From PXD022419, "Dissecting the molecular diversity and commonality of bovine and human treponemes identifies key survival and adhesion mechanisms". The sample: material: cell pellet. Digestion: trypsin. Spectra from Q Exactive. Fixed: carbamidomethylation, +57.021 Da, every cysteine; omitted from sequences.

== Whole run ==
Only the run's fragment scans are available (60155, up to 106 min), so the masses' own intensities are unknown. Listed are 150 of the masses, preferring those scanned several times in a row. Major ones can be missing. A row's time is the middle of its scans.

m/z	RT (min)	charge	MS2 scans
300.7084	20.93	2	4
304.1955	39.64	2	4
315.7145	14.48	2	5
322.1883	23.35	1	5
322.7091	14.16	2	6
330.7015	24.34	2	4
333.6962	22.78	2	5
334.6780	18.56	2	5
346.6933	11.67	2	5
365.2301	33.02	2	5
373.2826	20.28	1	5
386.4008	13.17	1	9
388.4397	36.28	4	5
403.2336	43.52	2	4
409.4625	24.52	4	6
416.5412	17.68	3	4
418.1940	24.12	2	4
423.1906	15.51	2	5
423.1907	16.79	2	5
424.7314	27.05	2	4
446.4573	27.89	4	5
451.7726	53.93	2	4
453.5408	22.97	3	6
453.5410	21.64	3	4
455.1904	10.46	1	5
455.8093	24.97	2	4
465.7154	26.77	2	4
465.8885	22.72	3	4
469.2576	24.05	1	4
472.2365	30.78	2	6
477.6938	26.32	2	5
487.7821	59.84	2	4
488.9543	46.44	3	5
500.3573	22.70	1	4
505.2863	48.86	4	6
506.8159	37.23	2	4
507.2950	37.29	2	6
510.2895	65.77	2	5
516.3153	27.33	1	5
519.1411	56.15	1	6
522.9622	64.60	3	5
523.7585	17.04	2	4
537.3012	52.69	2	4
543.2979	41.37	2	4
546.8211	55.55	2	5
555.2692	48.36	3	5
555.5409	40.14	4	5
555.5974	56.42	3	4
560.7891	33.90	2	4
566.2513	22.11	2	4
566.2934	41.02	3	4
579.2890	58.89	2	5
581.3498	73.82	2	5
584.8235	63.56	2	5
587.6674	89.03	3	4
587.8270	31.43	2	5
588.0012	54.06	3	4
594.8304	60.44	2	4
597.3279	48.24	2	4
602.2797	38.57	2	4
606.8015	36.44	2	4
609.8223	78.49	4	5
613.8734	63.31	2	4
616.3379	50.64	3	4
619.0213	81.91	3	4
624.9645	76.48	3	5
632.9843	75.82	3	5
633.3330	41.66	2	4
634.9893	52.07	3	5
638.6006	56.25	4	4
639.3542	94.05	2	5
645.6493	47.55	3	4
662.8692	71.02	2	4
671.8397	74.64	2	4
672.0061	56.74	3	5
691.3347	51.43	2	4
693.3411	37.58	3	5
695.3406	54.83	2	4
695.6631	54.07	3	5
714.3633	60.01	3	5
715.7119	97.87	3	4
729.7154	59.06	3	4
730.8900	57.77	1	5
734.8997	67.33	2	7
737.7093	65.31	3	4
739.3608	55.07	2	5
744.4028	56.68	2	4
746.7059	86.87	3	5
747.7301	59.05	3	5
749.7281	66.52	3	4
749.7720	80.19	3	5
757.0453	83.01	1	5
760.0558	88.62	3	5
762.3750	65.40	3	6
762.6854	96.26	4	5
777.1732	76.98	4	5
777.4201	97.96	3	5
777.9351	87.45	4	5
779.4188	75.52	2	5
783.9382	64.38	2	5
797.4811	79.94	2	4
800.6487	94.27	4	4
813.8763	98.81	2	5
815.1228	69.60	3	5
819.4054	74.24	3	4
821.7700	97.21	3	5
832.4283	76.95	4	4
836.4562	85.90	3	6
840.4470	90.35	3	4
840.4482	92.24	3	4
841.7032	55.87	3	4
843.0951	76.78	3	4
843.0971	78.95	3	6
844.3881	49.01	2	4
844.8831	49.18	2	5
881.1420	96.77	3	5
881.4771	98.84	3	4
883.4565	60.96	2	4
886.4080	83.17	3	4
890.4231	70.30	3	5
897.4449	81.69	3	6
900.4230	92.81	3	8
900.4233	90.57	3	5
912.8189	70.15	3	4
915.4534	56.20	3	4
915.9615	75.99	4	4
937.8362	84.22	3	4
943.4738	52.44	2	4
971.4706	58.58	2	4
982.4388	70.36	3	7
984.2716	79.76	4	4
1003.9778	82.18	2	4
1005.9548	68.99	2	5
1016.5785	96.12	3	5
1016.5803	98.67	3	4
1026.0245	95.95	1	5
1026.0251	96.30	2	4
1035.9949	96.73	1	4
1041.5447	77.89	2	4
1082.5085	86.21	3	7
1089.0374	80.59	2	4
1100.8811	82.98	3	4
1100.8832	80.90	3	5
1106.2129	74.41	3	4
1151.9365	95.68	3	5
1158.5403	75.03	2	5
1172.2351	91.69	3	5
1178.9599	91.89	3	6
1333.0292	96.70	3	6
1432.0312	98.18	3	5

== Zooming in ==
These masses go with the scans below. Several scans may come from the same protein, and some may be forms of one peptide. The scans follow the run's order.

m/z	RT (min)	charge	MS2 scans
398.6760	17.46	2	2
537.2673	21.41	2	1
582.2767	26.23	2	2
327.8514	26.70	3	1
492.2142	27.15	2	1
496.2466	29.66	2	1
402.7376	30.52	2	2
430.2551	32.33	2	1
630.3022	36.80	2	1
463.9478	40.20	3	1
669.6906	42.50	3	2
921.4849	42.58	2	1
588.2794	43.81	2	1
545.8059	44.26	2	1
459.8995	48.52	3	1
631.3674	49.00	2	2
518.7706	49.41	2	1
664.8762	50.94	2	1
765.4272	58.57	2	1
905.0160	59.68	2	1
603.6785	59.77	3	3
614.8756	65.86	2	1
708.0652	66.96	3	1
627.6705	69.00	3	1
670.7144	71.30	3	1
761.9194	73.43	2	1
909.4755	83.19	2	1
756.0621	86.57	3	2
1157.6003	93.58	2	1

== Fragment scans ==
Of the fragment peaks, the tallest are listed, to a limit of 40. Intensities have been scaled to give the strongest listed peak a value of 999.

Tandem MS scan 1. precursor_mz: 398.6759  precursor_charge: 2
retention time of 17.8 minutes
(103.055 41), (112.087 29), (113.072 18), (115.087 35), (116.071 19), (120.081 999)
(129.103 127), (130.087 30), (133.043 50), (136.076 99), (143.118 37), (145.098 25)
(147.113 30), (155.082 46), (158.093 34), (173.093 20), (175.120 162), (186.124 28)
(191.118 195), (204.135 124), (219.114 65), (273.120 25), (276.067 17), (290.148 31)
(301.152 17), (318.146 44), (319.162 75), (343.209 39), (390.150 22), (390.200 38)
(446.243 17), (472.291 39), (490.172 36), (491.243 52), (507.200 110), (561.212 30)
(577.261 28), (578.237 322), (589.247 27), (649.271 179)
Likeliest peptide: FAAGCDR, 0.99
Ion assignments: 175.120 [y1+], 578.237 [y5+], 649.271 [y6+], 219.114 [b2+], 290.148 [b3+], 507.200 [b5+], 158.093 [y1-NH3+], 273.120 [y2-NH3+], 490.172 [y4-NH3+], 561.212 [y5-NH3+], 191.118 [a2+], 276.067 [int(CD)], 112.087 [immonium R-NH3], 120.081 [immonium F], 133.043 [immonium C(cam)]

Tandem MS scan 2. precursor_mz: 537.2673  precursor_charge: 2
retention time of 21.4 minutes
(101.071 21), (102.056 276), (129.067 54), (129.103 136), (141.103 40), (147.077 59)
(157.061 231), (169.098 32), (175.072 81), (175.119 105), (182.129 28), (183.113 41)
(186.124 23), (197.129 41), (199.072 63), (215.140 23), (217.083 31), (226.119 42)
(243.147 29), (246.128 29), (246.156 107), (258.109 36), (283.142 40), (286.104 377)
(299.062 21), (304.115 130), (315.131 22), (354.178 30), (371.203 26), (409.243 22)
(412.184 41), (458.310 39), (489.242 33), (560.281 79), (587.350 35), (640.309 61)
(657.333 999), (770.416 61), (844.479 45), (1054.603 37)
Likeliest peptide: SSEIPANEAR, 0.99
Ion assignments: 175.119 [y1+], 246.156 [y2+], 489.242 [y4+], 560.281 [y5+], 657.333 [y6+], 770.416 [y7+], 175.072 [b2+], 304.115 [b3+], 640.309 [y6-NH3+], 157.061 [b2-H2O+], 286.104 [b3-H2O+], 147.077 [a2+], 141.103 [int(PA-CO)], 169.098 [int(PA)], 199.072 [int(SE-H2O)], 217.083 [int(SE)], 283.142 [int(PAN)], 315.131 [int(ANE)], 412.184 [int(PANE)], 102.056 [immonium E]

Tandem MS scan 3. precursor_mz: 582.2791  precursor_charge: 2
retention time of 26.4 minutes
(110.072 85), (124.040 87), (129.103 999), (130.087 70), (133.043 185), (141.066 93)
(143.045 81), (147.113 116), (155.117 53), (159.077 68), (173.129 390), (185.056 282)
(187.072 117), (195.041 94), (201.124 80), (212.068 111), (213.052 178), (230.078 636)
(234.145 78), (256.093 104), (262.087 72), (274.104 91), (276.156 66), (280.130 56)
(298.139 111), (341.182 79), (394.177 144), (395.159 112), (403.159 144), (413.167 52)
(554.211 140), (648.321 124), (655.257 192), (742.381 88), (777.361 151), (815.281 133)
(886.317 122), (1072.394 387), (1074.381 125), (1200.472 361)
Likeliest peptide: ADSLEATAEEK, 0.90
Ion assignments: 147.113 [y1+], 276.156 [y2+], 648.321 [y6+], 777.361 [y7+], 187.072 [b2+], 274.104 [b3+], 129.103 [y1-H2O+], 130.087 [y1-NH3+], 256.093 [b3-H2O+], 159.077 [a2+]
Looks chimeric with: DNISIKGEACTCCSK, 3+, precursor 581.59. Ions: 230.078 [b2+], 234.145 [y2+], 394.177 [y3+], 554.211 [y4+], 655.257 [y5+], 815.281 [y6+], 1072.394 [y9+]

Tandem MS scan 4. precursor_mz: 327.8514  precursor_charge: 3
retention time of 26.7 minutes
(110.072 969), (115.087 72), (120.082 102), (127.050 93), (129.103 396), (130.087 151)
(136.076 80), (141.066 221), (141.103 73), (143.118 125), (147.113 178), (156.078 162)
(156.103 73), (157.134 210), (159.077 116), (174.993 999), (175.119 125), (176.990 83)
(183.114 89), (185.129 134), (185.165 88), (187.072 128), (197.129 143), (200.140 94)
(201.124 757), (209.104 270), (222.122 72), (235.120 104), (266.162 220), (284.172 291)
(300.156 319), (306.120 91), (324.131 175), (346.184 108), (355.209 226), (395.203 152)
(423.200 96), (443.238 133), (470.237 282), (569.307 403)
Likeliest peptide: LADIVDAHK, 0.99
Ion assignments: 147.113 [y1+], 284.172 [y2+], 355.209 [y3+], 470.237 [y4+], 569.307 [y5+], 185.129 [b2+], 300.156 [b3+], 129.103 [y1-H2O+], 130.087 [y1-NH3+], 266.162 [y2-H2O+], 157.134 [a2+], 324.131 [int(DAH)], 423.200 [int(VDAH)], 110.072 [immonium H]

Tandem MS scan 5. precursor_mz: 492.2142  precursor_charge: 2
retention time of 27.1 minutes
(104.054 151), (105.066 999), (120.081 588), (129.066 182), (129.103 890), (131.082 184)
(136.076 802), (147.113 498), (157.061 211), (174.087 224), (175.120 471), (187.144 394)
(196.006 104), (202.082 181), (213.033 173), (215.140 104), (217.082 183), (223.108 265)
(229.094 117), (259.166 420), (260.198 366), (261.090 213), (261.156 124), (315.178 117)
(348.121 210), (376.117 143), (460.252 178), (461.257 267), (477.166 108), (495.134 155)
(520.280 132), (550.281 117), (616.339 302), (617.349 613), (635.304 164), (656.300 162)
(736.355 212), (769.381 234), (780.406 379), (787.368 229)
Likeliest peptide: SCTDMELK, 0.90
Ion assignments: 147.113 [y1+], 260.198 [y2+], 520.280 [y4+], 635.304 [y5+], 736.355 [y6+], 129.103 [y1-H2O+], 104.054 [immonium M]

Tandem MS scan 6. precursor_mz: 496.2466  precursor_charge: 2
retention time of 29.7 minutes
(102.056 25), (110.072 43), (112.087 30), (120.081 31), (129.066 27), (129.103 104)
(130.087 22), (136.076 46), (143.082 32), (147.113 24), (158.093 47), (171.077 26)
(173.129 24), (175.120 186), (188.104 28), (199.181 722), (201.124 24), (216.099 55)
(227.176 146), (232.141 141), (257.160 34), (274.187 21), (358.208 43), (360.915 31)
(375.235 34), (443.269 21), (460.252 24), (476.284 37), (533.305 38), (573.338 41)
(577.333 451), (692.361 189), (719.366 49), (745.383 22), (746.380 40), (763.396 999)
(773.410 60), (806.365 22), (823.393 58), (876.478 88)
Likeliest peptide: APNEYELR, 0.90
Ion assignments: 175.120 [y1+], 823.393 [y6+], 158.093 [y1-NH3+], 806.365 [y6-NH3+], 102.056 [immonium E], 112.087 [immonium R-NH3], 136.076 [immonium Y]
Looks chimeric with: LIADTTTVR, 2+, precursor 495.29. Ions: 227.176 [b2+], 274.187 [y2+], 375.235 [y3+], 476.284 [y4+], 577.333 [y5+], 692.361 [y6+], 763.396 [y7+], 876.478 [y8+]

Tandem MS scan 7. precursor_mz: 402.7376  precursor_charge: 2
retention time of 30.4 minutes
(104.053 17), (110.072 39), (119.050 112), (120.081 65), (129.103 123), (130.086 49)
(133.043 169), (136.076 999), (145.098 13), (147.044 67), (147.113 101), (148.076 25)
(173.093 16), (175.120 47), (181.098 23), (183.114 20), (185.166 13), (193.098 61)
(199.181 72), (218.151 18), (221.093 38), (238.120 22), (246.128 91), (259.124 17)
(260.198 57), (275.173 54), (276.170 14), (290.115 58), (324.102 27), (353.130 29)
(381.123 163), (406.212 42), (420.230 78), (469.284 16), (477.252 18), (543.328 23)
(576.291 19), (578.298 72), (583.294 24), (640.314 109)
Likeliest peptide: LLTAMGAK, 0.90
Ion assignments: 147.113 [y1+], 218.151 [y2+], 275.173 [y3+], 406.212 [y4+], 477.252 [y5+], 578.298 [y6+], 129.103 [y1-H2O+], 130.086 [y1-NH3+], 199.181 [a2+], 104.053 [immonium M]

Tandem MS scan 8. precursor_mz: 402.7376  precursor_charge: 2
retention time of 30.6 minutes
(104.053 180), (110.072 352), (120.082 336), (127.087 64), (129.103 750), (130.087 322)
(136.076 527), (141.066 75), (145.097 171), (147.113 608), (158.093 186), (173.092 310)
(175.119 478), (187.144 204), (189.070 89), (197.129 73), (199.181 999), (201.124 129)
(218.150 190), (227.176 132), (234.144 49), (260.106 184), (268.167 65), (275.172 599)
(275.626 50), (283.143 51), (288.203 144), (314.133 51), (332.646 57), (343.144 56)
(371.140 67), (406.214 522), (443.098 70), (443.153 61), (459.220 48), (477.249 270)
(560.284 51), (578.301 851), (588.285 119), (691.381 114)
The same precursor as scan 7 and at about the same time. The peaks in common include scan 7's y1+, y2+, y3+, y4+, y5+ and y6+.
Likeliest peptide: LLTAMGAK, 0.99
Ion assignments: 147.113 [y1+], 218.150 [y2+], 275.172 [y3+], 406.214 [y4+], 477.249 [y5+], 578.301 [y6+], 691.381 [y7+], 227.176 [b2+], 129.103 [y1-H2O+], 130.087 [y1-NH3+], 201.124 [y2-NH3+], 560.284 [y6-H2O+], 199.181 [a2+], 145.097 [int(TA-CO)], 173.092 [int(TA)], 189.070 [int(MG)], 260.106 [int(AMG)], 104.053 [immonium M]

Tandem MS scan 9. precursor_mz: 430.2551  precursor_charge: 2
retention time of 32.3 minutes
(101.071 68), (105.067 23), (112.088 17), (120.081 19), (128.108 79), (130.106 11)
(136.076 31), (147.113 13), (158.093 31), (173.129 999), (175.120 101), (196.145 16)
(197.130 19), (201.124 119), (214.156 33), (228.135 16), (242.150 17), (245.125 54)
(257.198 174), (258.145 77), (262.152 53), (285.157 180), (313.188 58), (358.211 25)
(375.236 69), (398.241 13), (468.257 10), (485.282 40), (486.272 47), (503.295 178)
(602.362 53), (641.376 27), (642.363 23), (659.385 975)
Likeliest peptide: SIGVQISR, 0.99
Ion assignments: 175.120 [y1+], 262.152 [y2+], 375.236 [y3+], 503.295 [y4+], 602.362 [y5+], 659.385 [y6+], 201.124 [b2+], 258.145 [b3+], 158.093 [y1-NH3+], 245.125 [y2-NH3+], 358.211 [y3-NH3+], 485.282 [y4-H2O+], 486.272 [y4-NH3+], 641.376 [y6-H2O+], 642.363 [y6-NH3+], 173.129 [a2+], 214.156 [int(QI-CO)], 228.135 [int(VQ)], 242.150 [int(QI)], 285.157 [int(GVQ)], 398.241 [int(IGVQ)], 101.071 [immonium Q], 112.088 [immonium R-NH3]

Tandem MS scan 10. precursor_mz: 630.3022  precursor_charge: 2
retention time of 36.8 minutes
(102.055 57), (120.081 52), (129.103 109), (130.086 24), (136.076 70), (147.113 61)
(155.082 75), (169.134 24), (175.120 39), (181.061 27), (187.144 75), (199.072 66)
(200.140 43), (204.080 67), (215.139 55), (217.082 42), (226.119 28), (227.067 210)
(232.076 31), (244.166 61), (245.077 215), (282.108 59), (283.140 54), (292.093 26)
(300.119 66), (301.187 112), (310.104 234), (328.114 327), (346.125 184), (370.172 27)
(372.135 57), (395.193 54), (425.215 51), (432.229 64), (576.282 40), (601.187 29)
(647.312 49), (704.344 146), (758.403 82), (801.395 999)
Likeliest peptide: EDTIPGAGSMGPK, 0.99
Ion assignments: 147.113 [y1+], 244.166 [y2+], 301.187 [y3+], 432.229 [y4+], 576.282 [y6+], 704.344 [y8+], 801.395 [y9+], 245.077 [b2+], 346.125 [b3+], 129.103 [y1-H2O+], 130.086 [y1-NH3+], 227.067 [b2-H2O+], 328.114 [b3-H2O+], 102.055 [a1+], 217.082 [a2+], 155.082 [int(PG)], 187.144 [int(TI-CO)], 215.139 [int(TI)], 226.119 [int(PGA)], 283.140 [int(PGAG)], 370.172 [int(PGAGS)]

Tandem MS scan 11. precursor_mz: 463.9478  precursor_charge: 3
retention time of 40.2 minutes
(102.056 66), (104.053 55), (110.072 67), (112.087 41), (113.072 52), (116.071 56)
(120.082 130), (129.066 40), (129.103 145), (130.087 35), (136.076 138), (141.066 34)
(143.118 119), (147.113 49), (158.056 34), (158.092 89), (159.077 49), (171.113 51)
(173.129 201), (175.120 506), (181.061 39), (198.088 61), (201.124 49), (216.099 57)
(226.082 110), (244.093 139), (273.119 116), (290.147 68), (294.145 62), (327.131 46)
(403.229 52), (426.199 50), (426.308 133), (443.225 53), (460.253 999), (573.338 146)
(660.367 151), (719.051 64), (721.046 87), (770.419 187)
Likeliest peptide: KAILPPPGGDVIGR, 0.60; else other, 0.40
Ion assignments: 175.120 [y1+], 770.419 [y8+], 426.308 [b4+], 158.092 [y1-NH3+], 112.087 [immonium R-NH3]
Looks chimeric with: ENISGTGASIGLDR, 3+, precursor 463.91. Ions: 244.093 [b2+], 290.147 [y2+], 403.229 [y3+], 460.253 [y4+], 573.338 [y5+], 660.367 [y6+]

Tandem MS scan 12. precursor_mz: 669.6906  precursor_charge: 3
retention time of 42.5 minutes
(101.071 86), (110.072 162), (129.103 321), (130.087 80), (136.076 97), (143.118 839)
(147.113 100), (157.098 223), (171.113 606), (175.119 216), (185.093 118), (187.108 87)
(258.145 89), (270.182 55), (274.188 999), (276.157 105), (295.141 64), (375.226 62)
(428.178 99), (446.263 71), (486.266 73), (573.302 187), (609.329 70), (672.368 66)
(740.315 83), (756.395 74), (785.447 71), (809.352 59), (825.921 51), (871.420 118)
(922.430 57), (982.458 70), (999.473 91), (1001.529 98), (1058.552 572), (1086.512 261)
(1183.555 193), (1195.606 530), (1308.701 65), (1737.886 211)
Likeliest peptide: AVVSGPSTLHGSELVSPDVR, 0.99
Ion assignments: 175.119 [y1+], 274.188 [y2+], 486.266 [y4+], 573.302 [y5+], 672.368 [y6+], 785.447 [y7+], 1001.529 [y9+], 1058.552 [y10+], 1195.606 [y11+], 1308.701 [y12+], 825.921 [y16++], 1737.886 [y17+], 171.113 [b2+], 270.182 [b3+], 143.118 [a2+], 185.093 [int(PS)], 187.108 [int(VS)], 110.072 [immonium H]
Looks chimeric with: GVPSQDFYAVEK, 2+, precursor 670.33. Ions: 147.113 [y1+], 157.098 [b2+], 276.157 [y2+], 375.226 [y3+], 446.263 [y4+], 609.329 [y5+], 756.395 [y6+], 871.420 [y7+], 1086.512 [y9+]

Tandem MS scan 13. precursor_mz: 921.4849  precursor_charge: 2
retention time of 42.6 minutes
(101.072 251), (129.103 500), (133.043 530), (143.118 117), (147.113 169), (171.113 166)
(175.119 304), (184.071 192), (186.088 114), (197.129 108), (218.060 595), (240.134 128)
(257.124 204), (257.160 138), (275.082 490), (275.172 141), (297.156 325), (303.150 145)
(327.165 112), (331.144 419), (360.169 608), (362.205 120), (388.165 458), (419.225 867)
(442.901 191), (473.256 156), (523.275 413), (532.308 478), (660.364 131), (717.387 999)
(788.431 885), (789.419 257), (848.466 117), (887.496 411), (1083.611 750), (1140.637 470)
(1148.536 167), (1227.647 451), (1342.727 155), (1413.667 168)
Likeliest peptide: IGCGINSGPVVAGQIGSQK, 0.99
Ion assignments: 147.113 [y1+], 275.172 [y2+], 362.205 [y3+], 419.225 [y4+], 532.308 [y5+], 660.364 [y6+], 717.387 [y7+], 788.431 [y8+], 887.496 [y9+], 1083.611 [y11+], 1140.637 [y12+], 171.113 [b2+], 331.144 [b3+], 388.165 [b4+], 129.103 [y1-H2O+], 257.160 [y2-H2O+], 143.118 [a2+], 303.150 [a3+], 360.169 [a4+], 186.088 [int(GQ)], 197.129 [int(PV)], 218.060 [int(GC)], 257.124 [int(AGQ)], 275.082 [int(GCG)], 101.072 [immonium Q], 133.043 [immonium C(cam)]

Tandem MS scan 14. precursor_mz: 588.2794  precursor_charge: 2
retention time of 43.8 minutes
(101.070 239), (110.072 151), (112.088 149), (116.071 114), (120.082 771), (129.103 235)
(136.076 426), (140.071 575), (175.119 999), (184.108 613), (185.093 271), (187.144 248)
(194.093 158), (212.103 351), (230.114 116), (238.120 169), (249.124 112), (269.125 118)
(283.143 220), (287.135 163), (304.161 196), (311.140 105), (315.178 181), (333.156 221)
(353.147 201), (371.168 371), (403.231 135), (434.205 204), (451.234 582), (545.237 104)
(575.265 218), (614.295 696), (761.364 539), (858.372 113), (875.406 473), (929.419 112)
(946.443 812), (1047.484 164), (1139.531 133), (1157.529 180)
Likeliest peptide: QTANFYFER, 0.99
Ion assignments: 175.119 [y1+], 304.161 [y2+], 451.234 [y3+], 614.295 [y4+], 761.364 [y5+], 875.406 [y6+], 946.443 [y7+], 1047.484 [y8+], 230.114 [b2+], 287.135 [y2-NH3+], 434.205 [y3-NH3+], 858.372 [y6-NH3+], 929.419 [y7-NH3+], 212.103 [b2-H2O+], 283.143 [b3-H2O+], 545.237 [b5-NH3+], 101.070 [a1+], 311.140 [int(FY)], 333.156 [int(ANF)], 112.088 [immonium R-NH3], 120.082 [immonium F], 136.076 [immonium Y]

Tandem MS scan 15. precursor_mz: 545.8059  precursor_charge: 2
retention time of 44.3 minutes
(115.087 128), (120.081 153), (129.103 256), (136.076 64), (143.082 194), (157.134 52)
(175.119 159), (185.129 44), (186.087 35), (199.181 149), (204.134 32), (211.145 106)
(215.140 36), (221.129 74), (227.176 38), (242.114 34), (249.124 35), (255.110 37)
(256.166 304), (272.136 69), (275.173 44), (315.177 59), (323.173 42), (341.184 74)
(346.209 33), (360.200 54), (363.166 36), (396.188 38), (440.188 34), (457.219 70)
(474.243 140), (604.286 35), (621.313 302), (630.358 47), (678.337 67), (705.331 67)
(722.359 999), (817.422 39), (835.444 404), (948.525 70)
Likeliest peptide: AALITFNANR, 0.99
Ion assignments: 175.119 [y1+], 360.200 [y3+], 474.243 [y4+], 621.313 [y5+], 722.359 [y6+], 835.444 [y7+], 948.525 [y8+], 143.082 [b2+], 256.166 [b3+], 272.136 [y2-NH3+], 457.219 [y4-NH3+], 604.286 [y5-NH3+], 705.331 [y6-NH3+], 115.087 [a2+], 157.134 [int(AL-CO)], 185.129 [int(AL)], 186.087 [int(NA)], 199.181 [int(LI-CO)], 215.140 [int(IT)], 221.129 [int(TF-CO)], 227.176 [int(LI)], 249.124 [int(TF)], 363.166 [int(TFN)], 120.081 [immonium F]

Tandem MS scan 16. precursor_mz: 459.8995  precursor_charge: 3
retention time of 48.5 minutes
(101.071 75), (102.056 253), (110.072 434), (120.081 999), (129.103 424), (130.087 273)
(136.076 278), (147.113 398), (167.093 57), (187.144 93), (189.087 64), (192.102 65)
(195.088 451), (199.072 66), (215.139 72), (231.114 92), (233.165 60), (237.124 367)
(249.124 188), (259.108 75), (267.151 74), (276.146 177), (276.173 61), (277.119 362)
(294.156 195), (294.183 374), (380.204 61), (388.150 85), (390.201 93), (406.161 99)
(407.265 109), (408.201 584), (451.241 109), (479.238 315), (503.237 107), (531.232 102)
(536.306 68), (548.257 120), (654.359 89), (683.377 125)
Likeliest peptide: HGVNASEFEIFK, 0.99
Ion assignments: 147.113 [y1+], 294.183 [y2+], 407.265 [y3+], 536.306 [y4+], 683.377 [y5+], 195.088 [b2+], 294.156 [b3+], 408.201 [b4+], 479.238 [b5+], 129.103 [y1-H2O+], 130.087 [y1-NH3+], 276.173 [y2-H2O+], 276.146 [b3-H2O+], 231.114 [b5-H2O++], 548.257 [b6-H2O+], 167.093 [a2+], 380.204 [a4+], 451.241 [a5+], 249.124 [int(EF-CO)], 259.108 [int(EF-H2O)], 277.119 [int(EF)], 388.150 [int(EFE-H2O)], 390.201 [int(FEI)], 406.161 [int(EFE)], 102.056 [immonium E], 110.072 [immonium H], 120.081 [immonium F]

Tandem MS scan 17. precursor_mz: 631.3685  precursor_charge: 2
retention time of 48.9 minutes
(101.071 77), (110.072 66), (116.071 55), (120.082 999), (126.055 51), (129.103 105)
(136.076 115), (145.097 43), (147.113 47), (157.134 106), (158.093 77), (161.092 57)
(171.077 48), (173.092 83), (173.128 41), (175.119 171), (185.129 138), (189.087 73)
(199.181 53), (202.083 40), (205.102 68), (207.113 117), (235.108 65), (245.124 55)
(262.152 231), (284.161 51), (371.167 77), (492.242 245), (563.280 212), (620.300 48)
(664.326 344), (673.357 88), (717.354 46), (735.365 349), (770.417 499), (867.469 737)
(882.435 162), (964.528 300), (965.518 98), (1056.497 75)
Likeliest peptide: AILPPPGGDVIGR, 0.99
Ion assignments: 175.119 [y1+], 673.357 [y7+], 770.417 [y8+], 867.469 [y9+], 964.528 [y10+], 185.129 [b2+], 158.093 [y1-NH3+], 157.134 [a2+]
Looks chimeric with: TSLNSFGQSSFATATESR, 3+, precursor 630.97. Ions: 189.087 [b2+], 262.152 [y2+], 492.242 [y4+], 563.280 [y5+], 664.326 [y6+], 735.365 [y7+], 882.435 [y8+], 1056.497 [y10+]

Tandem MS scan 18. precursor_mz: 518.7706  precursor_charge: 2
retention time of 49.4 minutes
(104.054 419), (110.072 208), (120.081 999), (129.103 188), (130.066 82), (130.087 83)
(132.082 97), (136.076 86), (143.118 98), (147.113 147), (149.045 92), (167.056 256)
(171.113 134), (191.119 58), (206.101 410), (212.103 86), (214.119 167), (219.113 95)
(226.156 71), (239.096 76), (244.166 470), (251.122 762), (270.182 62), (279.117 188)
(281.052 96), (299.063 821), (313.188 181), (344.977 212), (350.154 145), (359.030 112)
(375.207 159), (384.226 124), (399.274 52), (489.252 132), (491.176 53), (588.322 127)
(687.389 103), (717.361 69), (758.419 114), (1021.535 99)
Likeliest peptide: MFAVVNMPK, 0.99
Ion assignments: 147.113 [y1+], 244.166 [y2+], 375.207 [y3+], 489.252 [y4+], 588.322 [y5+], 687.389 [y6+], 758.419 [y7+], 279.117 [b2+], 350.154 [b3+], 129.103 [y1-H2O+], 130.087 [y1-NH3+], 226.156 [y2-H2O+], 251.122 [a2+], 143.118 [int(AV-CO)], 171.113 [int(AV)], 191.119 [int(FA-CO)], 214.119 [int(VN)], 219.113 [int(FA)], 270.182 [int(AVV)], 313.188 [int(VVN)], 384.226 [int(AVVN)], 104.054 [immonium M], 120.081 [immonium F]

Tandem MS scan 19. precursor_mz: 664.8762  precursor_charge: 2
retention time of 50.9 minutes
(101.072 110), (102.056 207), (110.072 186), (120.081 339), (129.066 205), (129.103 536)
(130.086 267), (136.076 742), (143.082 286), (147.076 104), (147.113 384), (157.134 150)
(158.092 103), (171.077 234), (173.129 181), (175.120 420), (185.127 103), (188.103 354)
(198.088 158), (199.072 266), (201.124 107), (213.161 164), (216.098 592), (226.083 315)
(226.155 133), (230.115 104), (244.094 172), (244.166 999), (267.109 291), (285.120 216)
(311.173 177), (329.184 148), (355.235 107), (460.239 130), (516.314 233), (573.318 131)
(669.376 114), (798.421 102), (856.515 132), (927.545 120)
Likeliest peptide: NTSVAALVLTDPK, 0.95
Ion assignments: 147.113 [y1+], 244.166 [y2+], 460.239 [y4+], 573.318 [y5+], 856.515 [y8+], 927.545 [y9+], 216.098 [b2+], 129.103 [y1-H2O+], 130.086 [y1-NH3+], 226.155 [y2-H2O+], 198.088 [b2-H2O+], 199.072 [b2-NH3+], 285.120 [b3-H2O+], 188.103 [a2+], 329.184 [int(SVAA)], 355.235 [int(VAAL)]

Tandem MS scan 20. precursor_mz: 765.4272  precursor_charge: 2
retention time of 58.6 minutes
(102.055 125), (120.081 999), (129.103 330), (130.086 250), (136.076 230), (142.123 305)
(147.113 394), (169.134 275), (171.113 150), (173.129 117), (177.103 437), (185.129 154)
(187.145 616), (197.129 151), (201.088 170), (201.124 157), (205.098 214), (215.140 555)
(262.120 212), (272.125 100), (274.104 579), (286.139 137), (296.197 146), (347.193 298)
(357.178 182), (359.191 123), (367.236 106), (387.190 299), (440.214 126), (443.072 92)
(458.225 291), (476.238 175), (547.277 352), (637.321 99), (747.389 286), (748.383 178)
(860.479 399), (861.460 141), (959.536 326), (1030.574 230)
Likeliest peptide: ITGDLAVLTVAEAEK, 0.99
Ion assignments: 147.113 [y1+], 347.193 [y3+], 476.238 [y4+], 547.277 [y5+], 747.389 [y7+], 860.479 [y8+], 959.536 [y9+], 1030.574 [y10+], 215.140 [b2+], 387.190 [b4+], 129.103 [y1-H2O+], 130.086 [y1-NH3+], 458.225 [y4-H2O+], 197.129 [b2-H2O+], 187.145 [a2+], 359.191 [a4+], 171.113 [int(AV)], 173.129 [int(TV-CO)], 185.129 [int(LA)], 201.088 [int(AE)], 201.124 [int(TV)], 272.125 [int(AEA)], 274.104 [int(TGD)], 286.139 [int(GDL)], 357.178 [int(GDLA)], 102.055 [immonium E]

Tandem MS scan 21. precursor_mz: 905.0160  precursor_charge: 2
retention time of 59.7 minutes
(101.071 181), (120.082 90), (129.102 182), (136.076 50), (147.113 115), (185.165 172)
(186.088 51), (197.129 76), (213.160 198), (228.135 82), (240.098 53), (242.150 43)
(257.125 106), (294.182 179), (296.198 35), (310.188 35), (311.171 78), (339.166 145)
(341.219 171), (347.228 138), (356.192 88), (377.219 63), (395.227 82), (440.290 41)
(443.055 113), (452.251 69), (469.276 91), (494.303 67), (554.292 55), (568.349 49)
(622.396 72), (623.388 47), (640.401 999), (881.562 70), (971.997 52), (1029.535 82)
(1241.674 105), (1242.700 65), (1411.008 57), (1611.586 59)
Likeliest peptide: LVQGAVLVEEMPPVTVK, 0.99
Ion assignments: 147.113 [y1+], 347.228 [y3+], 640.401 [y6+], 1029.535 [y9+], 1241.674 [y11+], 213.160 [b2+], 341.219 [b3+], 469.276 [b5+], 568.349 [b6+], 129.102 [y1-H2O+], 622.396 [y6-H2O+], 623.388 [y6-NH3+], 452.251 [b5-NH3+], 185.165 [a2+], 186.088 [int(QG)], 197.129 [int(PV)], 228.135 [int(VQ)], 257.125 [int(QGA)], 294.182 [int(PPV)], 356.192 [int(VQGA)], 395.227 [int(PPVT)], 101.071 [immonium Q]

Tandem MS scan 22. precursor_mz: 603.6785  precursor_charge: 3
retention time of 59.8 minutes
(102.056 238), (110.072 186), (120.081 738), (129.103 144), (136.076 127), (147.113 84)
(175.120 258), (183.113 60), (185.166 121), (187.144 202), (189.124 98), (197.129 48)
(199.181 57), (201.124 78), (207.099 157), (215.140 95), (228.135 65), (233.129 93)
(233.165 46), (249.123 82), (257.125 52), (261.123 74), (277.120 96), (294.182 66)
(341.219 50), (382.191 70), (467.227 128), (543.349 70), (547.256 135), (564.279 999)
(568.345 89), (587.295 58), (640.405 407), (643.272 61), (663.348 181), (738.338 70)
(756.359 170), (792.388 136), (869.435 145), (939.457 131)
The same neutral mass as scan 21, in a different charge state and at about the same time. The peaks in common include scan 21's b3+, b6+, y1+ and y6+.
Likeliest peptide: LVQGAVLVEEMPPVTVK, 0.90
Ion assignments: 147.113 [y1+], 543.349 [y5+], 640.405 [y6+], 341.219 [b3+], 568.345 [b6+], 129.103 [y1-H2O+], 215.140 [y4-NH3++], 185.166 [a2+], 102.056 [immonium E]
Looks chimeric with: MLHCTLLFEVPYER, 3+, precursor 603.30. Ions: 175.120 [y1+], 382.191 [b3+], 467.227 [y3+], 564.279 [y4+], 643.272 [b5+], 663.348 [y5+], 756.359 [b6+], 792.388 [y6+], 869.435 [b7+], 939.457 [y7+]

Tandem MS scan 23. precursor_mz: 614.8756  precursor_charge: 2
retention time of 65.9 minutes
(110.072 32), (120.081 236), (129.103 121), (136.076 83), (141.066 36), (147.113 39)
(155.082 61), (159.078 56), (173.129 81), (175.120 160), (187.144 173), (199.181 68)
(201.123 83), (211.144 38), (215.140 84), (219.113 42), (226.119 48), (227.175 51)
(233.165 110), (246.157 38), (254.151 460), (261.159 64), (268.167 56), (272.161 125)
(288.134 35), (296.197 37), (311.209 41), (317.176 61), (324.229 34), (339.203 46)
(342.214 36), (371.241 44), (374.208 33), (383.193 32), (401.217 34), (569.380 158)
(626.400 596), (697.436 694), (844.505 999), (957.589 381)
Likeliest peptide: ASILFAGPLLAR, 0.99
Ion assignments: 175.120 [y1+], 246.157 [y2+], 569.380 [y5+], 626.400 [y6+], 697.436 [y7+], 844.505 [y8+], 957.589 [y9+], 159.078 [b2+], 272.161 [b3+], 342.214 [y3-NH3+], 141.066 [b2-H2O+], 254.151 [b3-H2O+], 155.082 [int(GP)], 173.129 [int(SI-CO)], 199.181 [int(IL-CO)], 201.123 [int(SI)], 211.144 [int(PL)], 219.113 [int(FA)], 226.119 [int(AGP)], 227.175 [int(IL)], 233.165 [int(LF-CO)], 261.159 [int(LF)], 268.167 [int(GPL)], 324.229 [int(PLL)], 339.203 [int(AGPL)], 120.081 [immonium F]

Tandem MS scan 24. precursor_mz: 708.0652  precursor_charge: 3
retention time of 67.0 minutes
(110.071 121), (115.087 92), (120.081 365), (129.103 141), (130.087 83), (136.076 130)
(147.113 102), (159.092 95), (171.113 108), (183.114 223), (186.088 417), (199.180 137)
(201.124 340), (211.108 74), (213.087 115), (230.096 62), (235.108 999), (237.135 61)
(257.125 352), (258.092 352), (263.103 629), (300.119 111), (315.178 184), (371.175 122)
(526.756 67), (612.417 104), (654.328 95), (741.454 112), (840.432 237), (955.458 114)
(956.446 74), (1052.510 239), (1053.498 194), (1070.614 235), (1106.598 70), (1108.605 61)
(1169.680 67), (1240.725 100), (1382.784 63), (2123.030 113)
Likeliest peptide: NAALPCIAAAVLTDEPVRLK, 0.90
Ion assignments: 147.113 [y1+], 612.417 [y5+], 741.454 [y6+], 1070.614 [y9+], 1169.680 [y10+], 1240.725 [y11+], 1382.784 [y13+], 186.088 [b2+], 257.125 [b3+], 129.103 [y1-H2O+], 130.087 [y1-NH3+], 371.175 [int(LPC)]

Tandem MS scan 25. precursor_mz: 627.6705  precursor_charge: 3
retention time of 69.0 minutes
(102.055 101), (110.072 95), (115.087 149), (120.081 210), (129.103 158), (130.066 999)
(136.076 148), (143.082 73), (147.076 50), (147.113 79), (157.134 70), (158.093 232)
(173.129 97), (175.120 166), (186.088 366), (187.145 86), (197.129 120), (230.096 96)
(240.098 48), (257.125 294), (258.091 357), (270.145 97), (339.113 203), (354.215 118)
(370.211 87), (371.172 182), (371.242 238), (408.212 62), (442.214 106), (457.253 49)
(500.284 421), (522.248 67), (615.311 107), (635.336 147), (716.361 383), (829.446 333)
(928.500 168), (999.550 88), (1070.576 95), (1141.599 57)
Relative to scan 24, the neutral mass is about 241.18 Da lighter. The peaks in common include scan 24's b2+ and b3+. Moved by the same mass: scan 24's y5+ to 371.242 (y3+ here), y9+ to 829.446 (y7+ here), y11+ to 999.550 (y9+ here).
Likeliest peptide: NAALPCIAAAVLTDEPVR, 0.99
Ion assignments: 175.120 [y1+], 371.242 [y3+], 500.284 [y4+], 615.311 [y5+], 716.361 [y6+], 829.446 [y7+], 999.550 [y9+], 1070.576 [y10+], 186.088 [b2+], 257.125 [b3+], 370.211 [b4+], 354.215 [y3-NH3+], 240.098 [b3-NH3+], 158.093 [a2+], 115.087 [int(AA-CO)], 143.082 [int(AA)], 197.129 [int(PV)], 230.096 [int(PC-CO)], 258.091 [int(PC)], 442.214 [int(ALPC)], 102.055 [immonium E]

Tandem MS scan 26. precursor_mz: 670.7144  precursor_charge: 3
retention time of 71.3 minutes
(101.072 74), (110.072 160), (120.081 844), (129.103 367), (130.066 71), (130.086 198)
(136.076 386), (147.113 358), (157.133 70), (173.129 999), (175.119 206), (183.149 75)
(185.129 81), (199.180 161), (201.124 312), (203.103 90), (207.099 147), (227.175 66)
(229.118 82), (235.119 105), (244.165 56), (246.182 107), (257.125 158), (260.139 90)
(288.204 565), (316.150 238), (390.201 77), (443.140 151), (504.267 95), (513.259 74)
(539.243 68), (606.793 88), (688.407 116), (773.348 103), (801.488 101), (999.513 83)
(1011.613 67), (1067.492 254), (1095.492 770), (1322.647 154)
Likeliest peptide: LIYNHLNMPLIALTDLR, 0.75; else other, 0.25
Ion assignments: 175.119 [y1+], 288.204 [y2+], 688.407 [y6+], 801.488 [y7+], 1011.613 [y9+], 227.175 [b2+], 999.513 [b8+], 199.180 [a2+], 110.072 [immonium H], 136.076 [immonium Y]

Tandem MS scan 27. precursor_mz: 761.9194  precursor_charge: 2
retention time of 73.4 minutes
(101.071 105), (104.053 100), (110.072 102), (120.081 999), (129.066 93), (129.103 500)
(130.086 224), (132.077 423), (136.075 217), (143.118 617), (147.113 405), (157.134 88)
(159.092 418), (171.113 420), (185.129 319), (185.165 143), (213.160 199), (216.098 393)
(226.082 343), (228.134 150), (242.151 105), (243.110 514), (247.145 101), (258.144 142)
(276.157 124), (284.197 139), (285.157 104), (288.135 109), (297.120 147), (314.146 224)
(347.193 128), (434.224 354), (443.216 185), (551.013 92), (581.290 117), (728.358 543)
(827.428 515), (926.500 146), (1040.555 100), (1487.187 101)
Likeliest peptide: GLNQALVVFFSAEK, 0.99
Ion assignments: 147.113 [y1+], 276.157 [y2+], 347.193 [y3+], 434.224 [y4+], 581.290 [y5+], 728.358 [y6+], 827.428 [y7+], 926.500 [y8+], 171.113 [b2+], 285.157 [b3+], 129.103 [y1-H2O+], 130.086 [y1-NH3+], 258.144 [y2-H2O+], 143.118 [a2+], 157.134 [int(AL-CO)], 185.129 [int(AL)], 185.165 [int(LV-CO)], 213.160 [int(LV)], 228.134 [int(LN)], 243.110 [int(NQ)], 247.145 [int(VF)], 284.197 [int(ALV)], 314.146 [int(NQA)], 101.071 [immonium Q], 120.081 [immonium F]

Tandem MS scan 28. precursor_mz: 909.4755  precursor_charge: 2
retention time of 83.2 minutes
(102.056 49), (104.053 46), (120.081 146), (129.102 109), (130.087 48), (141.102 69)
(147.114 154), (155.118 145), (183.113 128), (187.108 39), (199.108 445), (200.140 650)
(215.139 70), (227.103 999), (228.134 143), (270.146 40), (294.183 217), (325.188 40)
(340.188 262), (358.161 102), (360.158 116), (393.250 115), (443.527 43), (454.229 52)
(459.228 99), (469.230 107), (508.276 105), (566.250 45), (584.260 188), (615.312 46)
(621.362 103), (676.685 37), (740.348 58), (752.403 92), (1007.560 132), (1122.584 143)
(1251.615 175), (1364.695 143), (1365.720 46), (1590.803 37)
Likeliest peptide: NLPEIEDVGVMLDVFK, 0.99
Ion assignments: 147.114 [y1+], 294.183 [y2+], 393.250 [y3+], 508.276 [y4+], 621.362 [y5+], 752.403 [y6+], 1007.560 [y9+], 1122.584 [y10+], 1251.615 [y11+], 1364.695 [y12+], 1590.803 [y14+], 228.134 [b2+], 325.188 [b3+], 454.229 [b4+], 129.102 [y1-H2O+], 130.087 [y1-NH3+], 200.140 [a2+], 199.108 [int(PE-CO)], 227.103 [int(PE)], 340.188 [int(LPE)], 358.161 [int(IED)], 360.158 [int(MLD)], 459.228 [int(VMLD)], 469.230 [int(PEIE)], 584.260 [int(PEIED)], 102.056 [immonium E], 104.053 [immonium M], 120.081 [immonium F]

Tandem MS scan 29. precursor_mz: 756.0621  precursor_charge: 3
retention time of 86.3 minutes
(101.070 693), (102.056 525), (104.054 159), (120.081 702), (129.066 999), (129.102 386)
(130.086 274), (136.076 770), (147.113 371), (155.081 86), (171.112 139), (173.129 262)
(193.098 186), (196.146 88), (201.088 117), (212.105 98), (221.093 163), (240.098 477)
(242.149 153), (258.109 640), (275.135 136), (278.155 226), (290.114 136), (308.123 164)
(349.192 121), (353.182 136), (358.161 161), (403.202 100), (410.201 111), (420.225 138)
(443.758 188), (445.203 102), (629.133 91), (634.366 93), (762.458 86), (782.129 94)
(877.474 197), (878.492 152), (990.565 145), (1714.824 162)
Likeliest peptide: GAEQLGYSLDELLDKTLAAMK, 0.99
Ion assignments: 147.113 [y1+], 278.155 [y2+], 349.192 [y3+], 420.225 [y4+], 634.366 [y6+], 762.458 [y7+], 877.474 [y8+], 990.565 [y9+], 129.066 [b2+], 258.109 [b3+], 129.102 [y1-H2O+], 130.086 [y1-NH3+], 403.202 [y4-NH3+], 240.098 [b3-H2O+], 101.070 [a2+], 171.112 [int(LG)], 193.098 [int(GY-CO)], 201.088 [int(AE)], 221.093 [int(GY)], 242.149 [int(QL)], 290.114 [int(GYS-H2O)], 308.123 [int(GYS)], 358.161 [int(LDE)], 102.056 [immonium E], 104.054 [immonium M], 136.076 [immonium Y]

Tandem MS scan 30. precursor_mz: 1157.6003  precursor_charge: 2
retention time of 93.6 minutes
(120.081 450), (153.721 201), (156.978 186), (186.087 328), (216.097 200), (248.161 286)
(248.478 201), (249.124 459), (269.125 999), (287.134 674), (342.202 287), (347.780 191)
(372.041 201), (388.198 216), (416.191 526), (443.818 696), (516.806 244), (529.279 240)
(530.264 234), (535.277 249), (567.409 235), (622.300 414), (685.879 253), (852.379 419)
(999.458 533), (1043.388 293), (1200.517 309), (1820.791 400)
Likeliest peptide: ANTFLLLDILNSFETSSAETK, 0.90
Ion assignments: 248.161 [y2+], 535.277 [y5+], 622.300 [y6+], 852.379 [y8+], 999.458 [y9+], 1200.517 [y11+], 186.087 [b2+], 287.134 [b3+], 269.125 [b3-H2O+], 416.191 [b4-H2O+], 529.279 [b5-H2O+], 530.264 [b5-NH3+], 216.097 [int(NT)], 249.124 [int(TF)], 342.202 [int(LLD)], 120.081 [immonium F]

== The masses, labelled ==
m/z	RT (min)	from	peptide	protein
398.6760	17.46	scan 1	FAAGCDR	HDIG domain protein (A0A0B7GP96)
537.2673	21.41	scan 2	SSEIPANEAR	murA
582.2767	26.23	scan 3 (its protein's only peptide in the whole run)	ADSLEATAEEK	Calcium/sodium antiporter (A0A0B7GS60) (rests on one peptide)
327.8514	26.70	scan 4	LADIVDAHK	yggP
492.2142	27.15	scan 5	SCTDMELK	HDIG domain protein (A0A0B7GP96)
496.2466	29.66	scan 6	APNEYELR	murA
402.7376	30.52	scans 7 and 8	LLTAMGAK	murA
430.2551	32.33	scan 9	SIGVQISR	murA
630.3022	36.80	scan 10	EDTIPGAGSMGPK	HAMP domain-containing protein (A0AAE6ITX7)
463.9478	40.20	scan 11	KAILPPPGGDVIGR (uncertain)	murA, if the peptide is right
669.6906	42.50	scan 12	AVVSGPSTLHGSELVSPDVR	murA
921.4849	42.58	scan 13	IGCGINSGPVVAGQIGSQK	HAMP domain-containing protein (A0AAE6ITX7)
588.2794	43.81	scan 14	QTANFYFER	HAMP domain-containing protein (A0AAE6ITX7)
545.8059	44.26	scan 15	AALITFNANR	HAMP domain-containing protein (A0AAE6ITX7)
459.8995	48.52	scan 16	HGVNASEFEIFK	HAMP domain-containing protein (A0AAE6ITX7)
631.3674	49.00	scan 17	AILPPPGGDVIGR	murA
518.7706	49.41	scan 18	MFAVVNMPK	HAMP domain-containing protein (A0AAE6ITX7)
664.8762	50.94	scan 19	NTSVAALVLTDPK	HAMP domain-containing protein (A0AAE6ITX7)
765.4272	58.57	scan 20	ITGDLAVLTVAEAEK	HAMP domain-containing protein (A0AAE6ITX7)
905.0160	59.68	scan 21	LVQGAVLVEEMPPVTVK	HAMP domain-containing protein (A0AAE6ITX7)
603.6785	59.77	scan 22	LVQGAVLVEEMPPVTVK	HAMP domain-containing protein (A0AAE6ITX7)
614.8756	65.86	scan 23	ASILFAGPLLAR	murA
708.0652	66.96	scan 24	NAALPCIAAAVLTDEPVRLK	murA
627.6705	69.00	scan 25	NAALPCIAAAVLTDEPVR	murA
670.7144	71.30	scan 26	LIYNHLNMPLIALTDLR (uncertain)	yggP, if the peptide is right
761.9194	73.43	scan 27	GLNQALVVFFSAEK	HAMP domain-containing protein (A0AAE6ITX7)
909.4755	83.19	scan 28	NLPEIEDVGVMLDVFK	murA
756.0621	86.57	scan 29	GAEQLGYSLDELLDKTLAAMK	HDIG domain protein (A0A0B7GP96)
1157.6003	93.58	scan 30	ANTFLLLDILNSFETSSAETK	HAMP domain-containing protein (A0AAE6ITX7)

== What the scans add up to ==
- Scans 1, 5 and 29: 3 peptides of HDIG domain protein (FUT82_07350, A0A0B7GP96, Treponema phagedenis). These scans cover residues 132-139, 150-156 and 162-182 of its 196 residues.
- Scans 2, 6, 7, 8, 9, 12, 17, 23, 24, 25 and 28: 10 peptides of UDP-N-acetylglucosamine 1-carboxyvinyltransferase (murA, A0A0B7GSU2, Treponema phagedenis). These scans cover residues 23-58, 68-75, 81-90, 94-105, 109-121, 197-204, 360-379 and 416-423 of its 428 residues. Scan 11 may belong here too.
- Scans 10, 13, 14, 15, 16, 18, 19, 20, 21, 22, 27 and 30: 11 peptides of HAMP domain-containing protein (FUT82_09695, A0AAE6ITX7, Treponema phagedenis). These scans cover residues 76-118, 186-199, 232-243, 271-285, 481-490, 500-518, 555-571 and 579-600 of its 632 residues.